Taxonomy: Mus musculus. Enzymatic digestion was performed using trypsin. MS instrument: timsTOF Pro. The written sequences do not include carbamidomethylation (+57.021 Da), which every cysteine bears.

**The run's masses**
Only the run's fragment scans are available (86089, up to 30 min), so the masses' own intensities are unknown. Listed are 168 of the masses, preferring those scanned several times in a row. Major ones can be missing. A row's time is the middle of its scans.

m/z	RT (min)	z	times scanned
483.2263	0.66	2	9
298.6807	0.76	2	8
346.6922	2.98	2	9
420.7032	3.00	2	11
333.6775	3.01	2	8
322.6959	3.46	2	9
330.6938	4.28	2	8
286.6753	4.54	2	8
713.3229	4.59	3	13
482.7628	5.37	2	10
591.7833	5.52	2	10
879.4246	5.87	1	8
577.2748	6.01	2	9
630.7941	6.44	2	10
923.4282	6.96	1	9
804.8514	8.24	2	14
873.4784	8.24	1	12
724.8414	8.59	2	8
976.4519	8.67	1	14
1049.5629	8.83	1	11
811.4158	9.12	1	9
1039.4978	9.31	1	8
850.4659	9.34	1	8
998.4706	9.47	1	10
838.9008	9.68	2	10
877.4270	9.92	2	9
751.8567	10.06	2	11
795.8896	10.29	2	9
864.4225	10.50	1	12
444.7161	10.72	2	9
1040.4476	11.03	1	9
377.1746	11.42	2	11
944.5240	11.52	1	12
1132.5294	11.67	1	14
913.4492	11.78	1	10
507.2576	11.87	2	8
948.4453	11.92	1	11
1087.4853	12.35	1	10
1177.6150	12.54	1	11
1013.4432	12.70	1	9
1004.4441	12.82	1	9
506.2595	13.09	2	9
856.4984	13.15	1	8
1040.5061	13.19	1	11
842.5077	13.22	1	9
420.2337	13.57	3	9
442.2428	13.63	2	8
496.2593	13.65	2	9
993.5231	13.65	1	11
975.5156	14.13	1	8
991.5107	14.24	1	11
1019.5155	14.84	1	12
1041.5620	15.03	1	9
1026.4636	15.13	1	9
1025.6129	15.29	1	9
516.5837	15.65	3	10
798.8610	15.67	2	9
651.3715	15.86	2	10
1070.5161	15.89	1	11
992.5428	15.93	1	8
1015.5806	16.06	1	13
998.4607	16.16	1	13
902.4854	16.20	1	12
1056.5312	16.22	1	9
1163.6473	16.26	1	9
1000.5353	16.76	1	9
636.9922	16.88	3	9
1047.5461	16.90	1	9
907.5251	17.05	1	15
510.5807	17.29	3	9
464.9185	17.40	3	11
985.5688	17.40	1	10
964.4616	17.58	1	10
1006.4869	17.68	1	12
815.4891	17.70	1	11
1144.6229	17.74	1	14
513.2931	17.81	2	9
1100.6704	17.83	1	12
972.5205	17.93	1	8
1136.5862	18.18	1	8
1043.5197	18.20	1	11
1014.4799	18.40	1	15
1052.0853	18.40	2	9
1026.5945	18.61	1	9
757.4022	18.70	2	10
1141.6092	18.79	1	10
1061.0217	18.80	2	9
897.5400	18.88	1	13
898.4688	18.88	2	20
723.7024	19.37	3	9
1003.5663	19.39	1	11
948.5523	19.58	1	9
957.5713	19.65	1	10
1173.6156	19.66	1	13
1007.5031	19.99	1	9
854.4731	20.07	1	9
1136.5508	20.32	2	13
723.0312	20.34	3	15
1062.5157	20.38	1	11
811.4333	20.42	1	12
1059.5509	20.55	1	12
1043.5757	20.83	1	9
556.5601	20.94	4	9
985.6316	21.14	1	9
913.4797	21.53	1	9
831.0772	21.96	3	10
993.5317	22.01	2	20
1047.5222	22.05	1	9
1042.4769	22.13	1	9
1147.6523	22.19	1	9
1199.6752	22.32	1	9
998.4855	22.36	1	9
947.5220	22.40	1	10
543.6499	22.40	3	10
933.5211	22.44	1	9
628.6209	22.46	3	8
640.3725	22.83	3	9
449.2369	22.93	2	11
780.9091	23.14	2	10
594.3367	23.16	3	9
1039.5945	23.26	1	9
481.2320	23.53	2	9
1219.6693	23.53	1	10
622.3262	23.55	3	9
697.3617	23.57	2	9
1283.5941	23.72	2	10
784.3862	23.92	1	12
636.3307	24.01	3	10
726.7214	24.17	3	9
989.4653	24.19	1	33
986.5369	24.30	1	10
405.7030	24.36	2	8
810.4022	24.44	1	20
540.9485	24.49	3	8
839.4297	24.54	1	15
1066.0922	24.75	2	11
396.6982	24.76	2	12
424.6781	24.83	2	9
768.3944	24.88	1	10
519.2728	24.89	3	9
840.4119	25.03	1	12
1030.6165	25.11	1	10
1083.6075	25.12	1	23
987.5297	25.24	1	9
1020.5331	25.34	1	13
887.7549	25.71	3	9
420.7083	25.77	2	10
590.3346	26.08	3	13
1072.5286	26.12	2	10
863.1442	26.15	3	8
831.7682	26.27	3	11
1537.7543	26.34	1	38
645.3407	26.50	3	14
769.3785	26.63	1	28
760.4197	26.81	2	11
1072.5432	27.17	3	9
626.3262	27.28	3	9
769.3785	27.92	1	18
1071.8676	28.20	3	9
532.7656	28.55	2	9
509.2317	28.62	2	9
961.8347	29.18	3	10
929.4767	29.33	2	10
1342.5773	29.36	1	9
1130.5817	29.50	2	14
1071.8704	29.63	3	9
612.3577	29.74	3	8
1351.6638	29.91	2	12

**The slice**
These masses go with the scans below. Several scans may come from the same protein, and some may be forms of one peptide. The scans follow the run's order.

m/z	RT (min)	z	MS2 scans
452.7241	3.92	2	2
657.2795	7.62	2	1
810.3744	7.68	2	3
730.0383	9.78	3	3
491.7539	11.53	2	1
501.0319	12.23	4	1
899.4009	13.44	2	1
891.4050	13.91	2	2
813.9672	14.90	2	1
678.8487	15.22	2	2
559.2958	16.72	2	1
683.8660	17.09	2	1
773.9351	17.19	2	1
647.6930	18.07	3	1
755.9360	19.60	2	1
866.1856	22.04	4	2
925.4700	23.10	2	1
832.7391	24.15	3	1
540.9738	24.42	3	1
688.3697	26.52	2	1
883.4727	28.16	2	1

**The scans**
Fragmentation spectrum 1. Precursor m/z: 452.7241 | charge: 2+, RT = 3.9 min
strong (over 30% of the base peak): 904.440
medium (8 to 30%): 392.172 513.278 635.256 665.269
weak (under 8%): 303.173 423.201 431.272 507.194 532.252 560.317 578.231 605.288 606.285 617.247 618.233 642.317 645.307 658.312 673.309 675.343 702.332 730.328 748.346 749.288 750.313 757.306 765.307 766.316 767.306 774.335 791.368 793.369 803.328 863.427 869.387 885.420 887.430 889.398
Peptide candidates:
1) LRQDCGR | 99%
Source protein: Kinectin (Ktn1, Q61595)
Fragment matches: y3 at 392.17 | y4 at 507.19 | y5 at 635.26 | y6 at 791.37 | b4 at 513.28 | b5 at 673.31 | b6 at 730.33 | y5-H2O at 617.25 | y5-NH3 at 618.23 | y6-NH3 at 774.34 | a6 at 702.33 | precursor at 904.44

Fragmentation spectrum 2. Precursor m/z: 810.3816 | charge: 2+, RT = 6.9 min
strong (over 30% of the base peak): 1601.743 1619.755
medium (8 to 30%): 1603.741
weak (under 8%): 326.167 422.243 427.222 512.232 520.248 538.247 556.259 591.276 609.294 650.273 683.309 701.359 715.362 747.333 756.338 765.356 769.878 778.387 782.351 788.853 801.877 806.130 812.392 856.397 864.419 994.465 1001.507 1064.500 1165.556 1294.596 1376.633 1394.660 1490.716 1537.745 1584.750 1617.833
Peptide candidates:
1) EPVETAEVNNDKM(+15.99)K | 99%
Source protein: Anamorsin (Ciapin1, Q8WTY4)
Fragment matches: y3 at 422.24 | y6 at 765.36 | y7 at 864.42 | y9 at 1064.50 | y10 at 1165.56 | y11 at 1294.60 | y13 at 1490.72 | b3 at 326.17 | b5 at 556.26 | b7 at 756.34 | y4-NH3 at 520.25 | y6-CH4SO at 701.36 | y6-H2O at 747.33 | y12-NH3 at 1376.63 | b5-H2O at 538.25 | b6-H2O at 609.29 | precursor-CH4SO++ at 778.39 | precursor-NH3++ at 801.88 | precursor at 1619.76

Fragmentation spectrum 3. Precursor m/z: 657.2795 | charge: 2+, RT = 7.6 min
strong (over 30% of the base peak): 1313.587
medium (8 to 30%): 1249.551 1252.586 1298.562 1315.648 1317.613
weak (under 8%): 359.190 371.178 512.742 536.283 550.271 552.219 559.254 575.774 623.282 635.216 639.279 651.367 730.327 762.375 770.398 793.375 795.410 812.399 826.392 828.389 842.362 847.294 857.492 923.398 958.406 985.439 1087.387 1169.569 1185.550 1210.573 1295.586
Peptide candidates:
1) (-17.03)-QDFNM(+15.99)M(+15.99)EQKK | 60%
2) something unlisted | 40%
Source protein: Alpha-adducin (Add1, Q9QYC0), if the peptide is right
Fragment matches: y6 at 826.39 | b5 at 635.22 | y7-NH3 at 923.40 | b7-CH4SO at 847.29

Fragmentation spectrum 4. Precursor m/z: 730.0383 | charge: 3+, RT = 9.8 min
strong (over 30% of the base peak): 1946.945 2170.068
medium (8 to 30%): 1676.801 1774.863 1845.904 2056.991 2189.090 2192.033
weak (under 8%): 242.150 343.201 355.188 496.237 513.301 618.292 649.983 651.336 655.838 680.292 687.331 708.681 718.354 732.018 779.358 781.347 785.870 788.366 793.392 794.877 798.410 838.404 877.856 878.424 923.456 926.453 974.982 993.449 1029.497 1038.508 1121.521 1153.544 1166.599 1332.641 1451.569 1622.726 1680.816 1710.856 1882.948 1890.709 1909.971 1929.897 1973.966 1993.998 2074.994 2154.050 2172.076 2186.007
Peptide candidates:
1) LQTAVSQQPNKDVVEQM(+15.99)EK | 99%
Source protein: Kinectin (Ktn1, Q61595)
Fragment matches: y5 at 680.29 | y6 at 779.36 | y7 at 878.42 | y8 at 993.45 | y10++ at 618.29 | y11 at 1332.64 | y13++ at 794.88 | y14++ at 838.40 | y15 at 1774.86 | y16 at 1845.90 | y16++ at 923.46 | y17 at 1946.95 | y18 at 2074.99 | b2 at 242.15 | b3 at 343.20 | b5 at 513.30 | b12++ at 655.84 | y13-H2O++ at 785.87 | y15-CH4SO at 1710.86 | y17-CH4SO at 1882.95 | y17-NH3 at 1929.90 | y18-H2O at 2056.99 | y18-NH3++ at 1029.50

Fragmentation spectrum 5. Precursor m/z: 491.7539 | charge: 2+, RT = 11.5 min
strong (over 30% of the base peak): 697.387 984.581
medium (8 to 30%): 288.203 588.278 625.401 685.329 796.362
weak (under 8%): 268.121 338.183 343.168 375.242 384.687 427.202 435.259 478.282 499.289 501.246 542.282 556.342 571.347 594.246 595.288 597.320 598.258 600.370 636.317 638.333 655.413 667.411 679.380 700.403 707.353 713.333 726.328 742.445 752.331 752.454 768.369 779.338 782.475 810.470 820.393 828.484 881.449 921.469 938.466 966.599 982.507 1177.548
Peptide candidates:
1) TLT(-18.01)PSYYR | 90%
Source protein: Ras-related protein Rab-18 (Rab18, P35293)
Fragment matches: y2 at 338.18 | y3 at 501.25 | y4 at 588.28 | y5 at 685.33 | y5++ at 343.17 | y6 at 768.37 | y6++ at 384.69 | y7 at 881.45

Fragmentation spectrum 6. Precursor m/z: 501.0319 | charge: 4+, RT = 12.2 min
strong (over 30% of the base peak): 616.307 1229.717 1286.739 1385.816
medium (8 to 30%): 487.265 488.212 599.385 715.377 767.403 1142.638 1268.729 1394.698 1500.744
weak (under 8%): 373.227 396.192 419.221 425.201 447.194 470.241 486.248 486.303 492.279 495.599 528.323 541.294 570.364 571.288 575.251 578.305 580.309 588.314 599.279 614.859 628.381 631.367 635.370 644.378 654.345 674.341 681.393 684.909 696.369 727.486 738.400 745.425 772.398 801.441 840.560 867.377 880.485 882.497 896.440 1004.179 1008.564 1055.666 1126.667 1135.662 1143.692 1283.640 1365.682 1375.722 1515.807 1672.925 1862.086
Peptide candidates:
1) KPNFEVGSSSQLKLPNKK | 99%
Source protein: Anamorsin (Ciapin1, Q8WTY4)
Fragment matches: y4 at 486.30 | y5 at 599.39 | y6 at 727.49 | y7 at 840.56 | y9 at 1055.67 | y9++ at 528.32 | y11 at 1229.72 | y12 at 1286.74 | y13 at 1385.82 | b4 at 487.27 | b5 at 616.31 | b6 at 715.38 | b7 at 772.40 | b14 at 1515.81 | y12-H2O at 1268.73 | b4-NH3 at 470.24 | b5-NH3 at 599.28 | a5 at 588.31 | PNFE internal at 488.21

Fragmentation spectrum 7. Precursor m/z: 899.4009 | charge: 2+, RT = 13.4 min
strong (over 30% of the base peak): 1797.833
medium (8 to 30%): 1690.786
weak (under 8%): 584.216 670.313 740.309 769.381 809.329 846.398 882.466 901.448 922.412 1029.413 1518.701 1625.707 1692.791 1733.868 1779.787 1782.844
Peptide candidates:
1) TAGPQSQVLCGVM(+31.99)M(+15.99)DR | 35%
2) something unlisted | 65%
Source protein: Alpha-adducin (Add1, Q9QYC0), if the peptide is right
Fragment matches: y8 at 1029.41 | y14 at 1625.71 | b7 at 670.31 | b8 at 769.38 | b9 at 882.47

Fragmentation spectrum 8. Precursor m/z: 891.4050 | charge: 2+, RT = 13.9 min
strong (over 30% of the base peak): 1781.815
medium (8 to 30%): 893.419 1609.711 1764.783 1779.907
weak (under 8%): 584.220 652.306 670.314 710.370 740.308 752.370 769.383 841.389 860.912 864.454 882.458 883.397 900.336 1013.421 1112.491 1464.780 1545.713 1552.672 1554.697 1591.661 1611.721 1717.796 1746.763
Peptide candidates:
1) TAGPQSQVLCGVM(+15.99)M(+15.99)DR | 90%
Source protein: Alpha-adducin (Add1, Q9QYC0)
Fragment matches: y4 at 584.22 | y6 at 740.31 | y7 at 900.34 | y8 at 1013.42 | y9 at 1112.49 | y14 at 1609.71 | b7 at 670.31 | b8 at 769.38 | b9 at 882.46 | y14-CH4SO at 1545.71 | b7-H2O at 652.31 | b9-H2O at 864.45

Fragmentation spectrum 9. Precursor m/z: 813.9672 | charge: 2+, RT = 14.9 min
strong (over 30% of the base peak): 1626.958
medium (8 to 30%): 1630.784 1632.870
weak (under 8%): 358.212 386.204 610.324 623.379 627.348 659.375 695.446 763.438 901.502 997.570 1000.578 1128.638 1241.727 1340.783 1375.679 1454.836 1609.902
Peptide candidates:
1) TANVLGAVNKPLSSAGK | 99%
Source protein: Sister chromatid cohesion protein PDS5 homolog B (Pds5b, Q4VA53)
Fragment matches: y7 at 659.38 | y9 at 901.50 | y10 at 1000.58 | y12 at 1128.64 | y13 at 1241.73 | y14 at 1340.78 | y15 at 1454.84 | y16++ at 763.44 | b4 at 386.20 | b7 at 627.35 | b7-NH3 at 610.32 | a4 at 358.21

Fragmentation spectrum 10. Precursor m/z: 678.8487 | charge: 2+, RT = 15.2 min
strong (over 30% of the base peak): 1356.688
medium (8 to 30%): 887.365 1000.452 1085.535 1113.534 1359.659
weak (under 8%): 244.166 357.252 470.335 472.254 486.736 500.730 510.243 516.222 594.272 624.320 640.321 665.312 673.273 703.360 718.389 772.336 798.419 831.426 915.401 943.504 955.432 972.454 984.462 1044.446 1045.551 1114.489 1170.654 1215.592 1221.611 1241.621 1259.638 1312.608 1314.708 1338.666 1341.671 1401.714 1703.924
Peptide candidates:
1) DTM(+15.99)FRGYLLPK | 85%
2) something unlisted | 15%
Source protein: Cytochrome P450 (Cyp2b13, A6H6J2)
Fragment matches: y2 at 244.17 | y3 at 357.25 | y4 at 470.34 | b7 at 887.37 | b8 at 1000.45 | b8++ at 500.73 | b9 at 1113.53 | a8 at 972.45 | a9 at 1085.54 | precursor at 1356.69

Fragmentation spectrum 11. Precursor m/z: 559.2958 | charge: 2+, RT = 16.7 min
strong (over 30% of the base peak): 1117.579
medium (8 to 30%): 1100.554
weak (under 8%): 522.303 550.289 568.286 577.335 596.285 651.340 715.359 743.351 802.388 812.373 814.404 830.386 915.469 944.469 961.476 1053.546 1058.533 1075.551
Peptide candidates:
1) RFYEFSIR | 99%
Source protein: CYFIP-related Rac1 interactor A (Cyria, Q8BHZ0)
Fragment matches: y4 at 522.30 | y5 at 651.34 | y6 at 814.40 | y7 at 961.48 | b4 at 596.29 | b5 at 743.35 | b6 at 830.39 | y7-NH3 at 944.47 | b6-H2O at 812.37 | a4 at 568.29 | a5 at 715.36 | a6 at 802.39 | precursor-H2O++ at 550.29 | precursor at 1117.58

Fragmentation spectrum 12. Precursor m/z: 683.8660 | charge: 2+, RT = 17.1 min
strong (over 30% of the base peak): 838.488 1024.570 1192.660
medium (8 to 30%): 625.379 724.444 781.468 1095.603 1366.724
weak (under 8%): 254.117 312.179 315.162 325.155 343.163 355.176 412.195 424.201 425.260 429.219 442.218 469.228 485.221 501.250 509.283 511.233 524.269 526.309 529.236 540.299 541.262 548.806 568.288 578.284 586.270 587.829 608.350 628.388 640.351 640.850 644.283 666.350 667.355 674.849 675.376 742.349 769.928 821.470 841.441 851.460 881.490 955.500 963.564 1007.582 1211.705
Peptide candidates:
1) SSPAWGGVVTLHR | 99%
Source protein: Alanyl-tRNA editing protein Aarsd1 (Aarsd1, Q3THG9)
Fragment matches: y2 at 312.18 | y3 at 425.26 | y4 at 526.31 | y5 at 625.38 | y6 at 724.44 | y7 at 781.47 | y8 at 838.49 | y9 at 1024.57 | y10 at 1095.60 | y11 at 1192.66 | y12++ at 640.35 | b4 at 343.16 | b5 at 529.24 | b6 at 586.27 | b8 at 742.35 | y4-NH3 at 509.28 | y5-NH3 at 608.35 | y8-NH3 at 821.47 | y11-H2O++ at 587.83 | b3-H2O at 254.12 | b4-H2O at 325.16 | b5-H2O at 511.23 | precursor-H2O++ at 674.85 | precursor at 1366.72 | PAW internal at 355.18 | PAWG internal at 412.20 | PAWGGV internal at 568.29

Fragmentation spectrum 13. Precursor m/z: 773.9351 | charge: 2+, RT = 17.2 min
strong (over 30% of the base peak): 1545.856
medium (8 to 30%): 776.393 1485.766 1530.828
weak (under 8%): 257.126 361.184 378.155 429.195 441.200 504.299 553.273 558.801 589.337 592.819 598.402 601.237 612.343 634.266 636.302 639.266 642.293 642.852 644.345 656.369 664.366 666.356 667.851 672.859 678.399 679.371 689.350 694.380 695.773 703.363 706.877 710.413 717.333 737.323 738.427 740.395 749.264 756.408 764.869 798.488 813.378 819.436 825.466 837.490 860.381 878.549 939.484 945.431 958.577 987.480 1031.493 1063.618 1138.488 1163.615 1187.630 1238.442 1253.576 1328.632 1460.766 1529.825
Peptide candidates:
1) AANLNNLVVEAYKK | 90%
Source protein: Integrin beta-8 (Itgb8, Q0VBD0)
Fragment matches: y9 at 1063.62 | y10++ at 589.34 | y13++ at 738.43 | b3 at 257.13 | y12-NH3++ at 694.38

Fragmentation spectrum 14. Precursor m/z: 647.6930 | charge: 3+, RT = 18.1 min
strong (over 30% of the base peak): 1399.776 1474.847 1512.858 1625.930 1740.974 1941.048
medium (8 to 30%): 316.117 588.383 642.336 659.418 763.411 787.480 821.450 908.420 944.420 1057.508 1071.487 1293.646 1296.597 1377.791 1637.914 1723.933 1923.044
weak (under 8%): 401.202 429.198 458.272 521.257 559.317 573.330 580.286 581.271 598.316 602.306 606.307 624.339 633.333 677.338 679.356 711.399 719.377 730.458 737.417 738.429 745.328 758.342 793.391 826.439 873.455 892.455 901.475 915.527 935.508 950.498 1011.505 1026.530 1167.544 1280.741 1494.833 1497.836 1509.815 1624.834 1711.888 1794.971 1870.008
Peptide candidates:
1) AEDLLNRVDQGAATALRK | 99%
Source protein: Golgin subfamily A member 5 (Golga5, Q9QYE6)
Fragment matches: y5 at 588.38 | y6 at 659.42 | y7 at 730.46 | y8 at 787.48 | y9 at 915.53 | y9++ at 458.27 | y13 at 1399.78 | y14 at 1512.86 | y15 at 1625.93 | y16 at 1740.97 | y17 at 1870.01 | y17++ at 935.51 | b3 at 316.12 | b4 at 429.20 | b9 at 1026.53 | b11++ at 606.31 | b13++ at 677.34 | b17 at 1794.97 | y14-H2O at 1494.83 | y16-NH3 at 1723.93 | a4 at 401.20 | precursor at 1941.05

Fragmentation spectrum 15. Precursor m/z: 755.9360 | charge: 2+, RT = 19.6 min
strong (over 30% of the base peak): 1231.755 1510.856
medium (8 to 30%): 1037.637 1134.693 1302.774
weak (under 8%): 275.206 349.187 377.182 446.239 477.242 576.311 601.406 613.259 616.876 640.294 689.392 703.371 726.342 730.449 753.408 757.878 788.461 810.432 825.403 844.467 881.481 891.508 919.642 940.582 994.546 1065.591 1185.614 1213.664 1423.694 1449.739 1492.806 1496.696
Peptide candidates:
1) (-17.03)-QPAPPPPLEAAALKK | 99%
Source protein: Kinectin (Ktn1, Q61595)
Fragment matches: y2 at 275.21 | y6 at 601.41 | y7 at 730.45 | y9 at 940.58 | y10 at 1037.64 | y11 at 1134.69 | y12 at 1231.76 | y13 at 1302.77 | b4 at 377.18 | a4 at 349.19 | precursor at 1510.86

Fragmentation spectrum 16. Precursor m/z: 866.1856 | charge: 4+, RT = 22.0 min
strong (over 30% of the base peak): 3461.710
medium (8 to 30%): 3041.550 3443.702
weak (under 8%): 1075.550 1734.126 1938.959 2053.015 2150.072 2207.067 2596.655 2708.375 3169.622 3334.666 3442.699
Peptide candidates:
1) EYQPHVIVSTTGPNPFNTLTDRELEEYRR | 90%
Source protein: Alpha-adducin (Add1, Q9QYC0)
Fragment matches: y15 at 1938.96 | y16 at 2053.02 | y17 at 2150.07 | y17++ at 1075.55 | y18 at 2207.07 | y23 at 2708.38 | y26 at 3041.55 | y27 at 3169.62 | precursor at 3461.71

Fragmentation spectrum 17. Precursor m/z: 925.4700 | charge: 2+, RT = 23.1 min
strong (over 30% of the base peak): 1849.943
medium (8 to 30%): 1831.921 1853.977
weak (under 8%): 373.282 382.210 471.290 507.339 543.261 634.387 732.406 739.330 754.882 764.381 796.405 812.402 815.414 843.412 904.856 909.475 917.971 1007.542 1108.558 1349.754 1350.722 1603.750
Peptide candidates:
1) EEELKDVQNMNFLLK | 90%
Source protein: Kinectin (Ktn1, Q61595)
Fragment matches: y3 at 373.28 | y5 at 634.39 | y8 at 1007.54 | b7 at 843.41 | b9++ at 543.26 | b12++ at 739.33 | a7 at 815.41 | precursor at 1849.94

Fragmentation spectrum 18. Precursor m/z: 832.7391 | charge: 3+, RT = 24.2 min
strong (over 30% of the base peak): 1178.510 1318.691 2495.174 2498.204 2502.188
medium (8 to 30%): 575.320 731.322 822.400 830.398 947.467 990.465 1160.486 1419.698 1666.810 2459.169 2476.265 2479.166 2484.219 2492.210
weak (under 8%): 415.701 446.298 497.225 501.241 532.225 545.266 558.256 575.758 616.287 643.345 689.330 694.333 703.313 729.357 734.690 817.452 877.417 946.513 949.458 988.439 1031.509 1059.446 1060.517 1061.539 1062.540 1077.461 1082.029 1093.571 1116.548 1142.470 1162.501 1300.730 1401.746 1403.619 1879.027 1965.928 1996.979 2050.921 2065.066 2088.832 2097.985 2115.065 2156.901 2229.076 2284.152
Peptide candidates:
1) GRGTCAQVCSTPQFEELESVLK | 90%
Source protein: Kinectin (Ktn1, Q61595)
Fragment matches: y4 at 446.30 | y7 at 817.45 | y8 at 946.51 | y9 at 1093.57 | y11 at 1318.69 | y14 at 1666.81 | y16++ at 947.47 | b5 at 532.23 | b7 at 731.32 | b8 at 830.40 | b8++ at 415.70 | b10 at 1077.46 | b11 at 1178.51 | b13 at 1403.62 | b18 at 2050.92 | y12-H2O at 1401.75 | b10-H2O at 1059.45 | b11-H2O at 1160.49

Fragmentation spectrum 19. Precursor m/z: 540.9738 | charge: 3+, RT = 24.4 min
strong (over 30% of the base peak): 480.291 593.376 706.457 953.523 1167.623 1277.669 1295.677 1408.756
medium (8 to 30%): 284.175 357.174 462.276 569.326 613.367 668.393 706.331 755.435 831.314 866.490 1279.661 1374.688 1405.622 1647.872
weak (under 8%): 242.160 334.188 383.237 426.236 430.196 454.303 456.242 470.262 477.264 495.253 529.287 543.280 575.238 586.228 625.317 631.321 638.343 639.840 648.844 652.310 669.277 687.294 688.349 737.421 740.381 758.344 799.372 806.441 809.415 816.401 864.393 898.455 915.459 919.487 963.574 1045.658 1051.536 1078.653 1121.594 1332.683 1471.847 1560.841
Peptide candidates:
1) VIIQDVSCLLPVHK | 99%
Source protein: GATOR2 complex protein WDR59 (Wdr59, Q8C0M0)
Fragment matches: y2 at 284.18 | y3 at 383.24 | y4 at 480.29 | y5 at 593.38 | y6 at 706.46 | y7 at 866.49 | y8 at 953.52 | y8++ at 477.26 | y10 at 1167.62 | y11 at 1295.68 | y12 at 1408.76 | b4 at 454.30 | b5 at 569.33 | b6 at 668.39 | b7 at 755.44 | b8 at 915.46 | y11-H2O at 1277.67 | b7-H2O at 737.42 | PVH internal at 334.19 | IQD internal at 357.17 | QDVS internal at 430.20 | IQDV internal at 456.24 | IIQD internal at 470.26

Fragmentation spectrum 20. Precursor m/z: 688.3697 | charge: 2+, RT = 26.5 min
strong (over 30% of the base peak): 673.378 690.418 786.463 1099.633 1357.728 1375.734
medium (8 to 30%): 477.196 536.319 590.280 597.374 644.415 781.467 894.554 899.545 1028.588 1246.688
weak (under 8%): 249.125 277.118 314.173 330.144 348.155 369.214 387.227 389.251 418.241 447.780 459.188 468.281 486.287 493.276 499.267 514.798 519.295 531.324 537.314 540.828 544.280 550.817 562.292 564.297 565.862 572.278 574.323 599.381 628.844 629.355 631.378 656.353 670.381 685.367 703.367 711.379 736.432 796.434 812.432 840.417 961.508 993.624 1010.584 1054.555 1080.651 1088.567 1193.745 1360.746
Peptide candidates:
1) EFAEILHFTLR | 99%
Source protein: CYFIP-related Rac1 interactor A (Cyria, Q8BHZ0)
Fragment matches: y3 at 389.25 | y4 at 536.32 | y5 at 673.38 | y6 at 786.46 | y7 at 899.55 | y8 at 1028.59 | y8++ at 514.80 | y9 at 1099.63 | y10 at 1246.69 | b2 at 277.12 | b3 at 348.16 | b4 at 477.20 | b5 at 590.28 | b6 at 703.37 | b7 at 840.42 | y4-NH3 at 519.30 | y5-NH3 at 656.35 | y8-H2O at 1010.58 | b3-H2O at 330.14 | b4-H2O at 459.19 | a2 at 249.13 | a7 at 812.43 | precursor at 1375.73 | AEI internal at 314.17 | EILH internal at 493.28 | LHFT internal at 499.27

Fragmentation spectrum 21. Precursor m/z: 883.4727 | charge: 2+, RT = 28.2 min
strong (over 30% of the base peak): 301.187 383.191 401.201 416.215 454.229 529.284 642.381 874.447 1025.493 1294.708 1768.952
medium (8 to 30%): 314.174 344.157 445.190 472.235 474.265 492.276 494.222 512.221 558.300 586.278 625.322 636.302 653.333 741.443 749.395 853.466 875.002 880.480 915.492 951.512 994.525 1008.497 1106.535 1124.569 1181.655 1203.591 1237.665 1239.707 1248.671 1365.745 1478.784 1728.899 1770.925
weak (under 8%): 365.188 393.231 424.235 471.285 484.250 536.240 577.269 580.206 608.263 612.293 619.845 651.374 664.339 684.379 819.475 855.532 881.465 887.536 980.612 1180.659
Peptide candidates:
1) (+27.99)-TLASAGGPDNLVLLDPGK | 85%
2) something unlisted | 15%
Source protein: Alpha-adducin (Add1, Q9QYC0)
Fragment matches: y3 at 301.19 | y4 at 416.22 | y6 at 642.38 | y7 at 741.44 | y11 at 1180.66 | y13 at 1294.71 | y14 at 1365.75 | b3 at 314.17 | b4 at 401.20 | b5 at 472.24 | b7 at 586.28 | b11 at 1025.49 | b12 at 1124.57 | b13 at 1237.67 | b4-H2O at 383.19 | b5-H2O at 454.23 | b12-H2O at 1106.54

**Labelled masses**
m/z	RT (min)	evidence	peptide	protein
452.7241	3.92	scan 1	LRQDCGR	Ktn1
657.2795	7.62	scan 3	(-17.03)-QDFNM(+15.99)M(+15.99)EQKK (uncertain)	Add1, if the peptide is right
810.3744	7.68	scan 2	EPVETAEVNNDKM(+15.99)K	Ciapin1
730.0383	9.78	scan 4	LQTAVSQQPNKDVVEQM(+15.99)EK	Ktn1
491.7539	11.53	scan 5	TLT(-18.01)PSYYR	Rab18
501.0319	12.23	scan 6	KPNFEVGSSSQLKLPNKK	Ciapin1
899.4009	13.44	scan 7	TAGPQSQVLCGVM(+31.99)M(+15.99)DR (only a guess)	Add1, if the peptide is right
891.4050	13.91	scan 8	TAGPQSQVLCGVM(+15.99)M(+15.99)DR	Add1
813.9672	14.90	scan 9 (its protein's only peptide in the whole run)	TANVLGAVNKPLSSAGK	Pds5b (rests on one peptide)
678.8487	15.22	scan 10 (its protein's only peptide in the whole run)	DTM(+15.99)FRGYLLPK	Cyp2b13 (rests on one peptide)
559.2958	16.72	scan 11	RFYEFSIR	Cyria
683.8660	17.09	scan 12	SSPAWGGVVTLHR	Aarsd1
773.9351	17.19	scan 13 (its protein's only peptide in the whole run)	AANLNNLVVEAYKK	Itgb8 (rests on one peptide)
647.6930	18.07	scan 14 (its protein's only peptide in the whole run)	AEDLLNRVDQGAATALRK	Golga5 (rests on one peptide)
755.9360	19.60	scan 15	(-17.03)-QPAPPPPLEAAALKK	Ktn1
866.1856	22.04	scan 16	EYQPHVIVSTTGPNPFNTLTDRELEEYRR	Add1
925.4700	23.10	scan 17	EEELKDVQNMNFLLK	Ktn1
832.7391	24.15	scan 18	GRGTCAQVCSTPQFEELESVLK	Ktn1
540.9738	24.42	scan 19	VIIQDVSCLLPVHK	Wdr59
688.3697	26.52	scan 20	EFAEILHFTLR	Cyria
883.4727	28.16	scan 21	(+27.99)-TLASAGGPDNLVLLDPGK	Add1

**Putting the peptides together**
- Scans 1, 4, 15, 17 and 18: 5 peptides of Kinectin (Ktn1, Q61595). These scans cover residues 151-165, 454-460, 637-651, 720-738 and 895-916 of its 1327 residues.
- Scans 2 and 6: 2 peptides of Anamorsin (Ciapin1, Q8WTY4). These scans cover residues 97-110 and 163-180 of its 309 residues.
- Scans 8, 16 and 21: 3 peptides of Alpha-adducin (Add1, Q9QYC0). These scans cover residues 331-348, 516-531 and 549-577 of its 735 residues. Scans 3 and 7 may belong here too.
- Scans 11 and 20: 2 peptides of CYFIP-related Rac1 interactor A (Cyria, Q8BHZ0). These scans cover residues 91-98 and 130-140 of its 323 residues.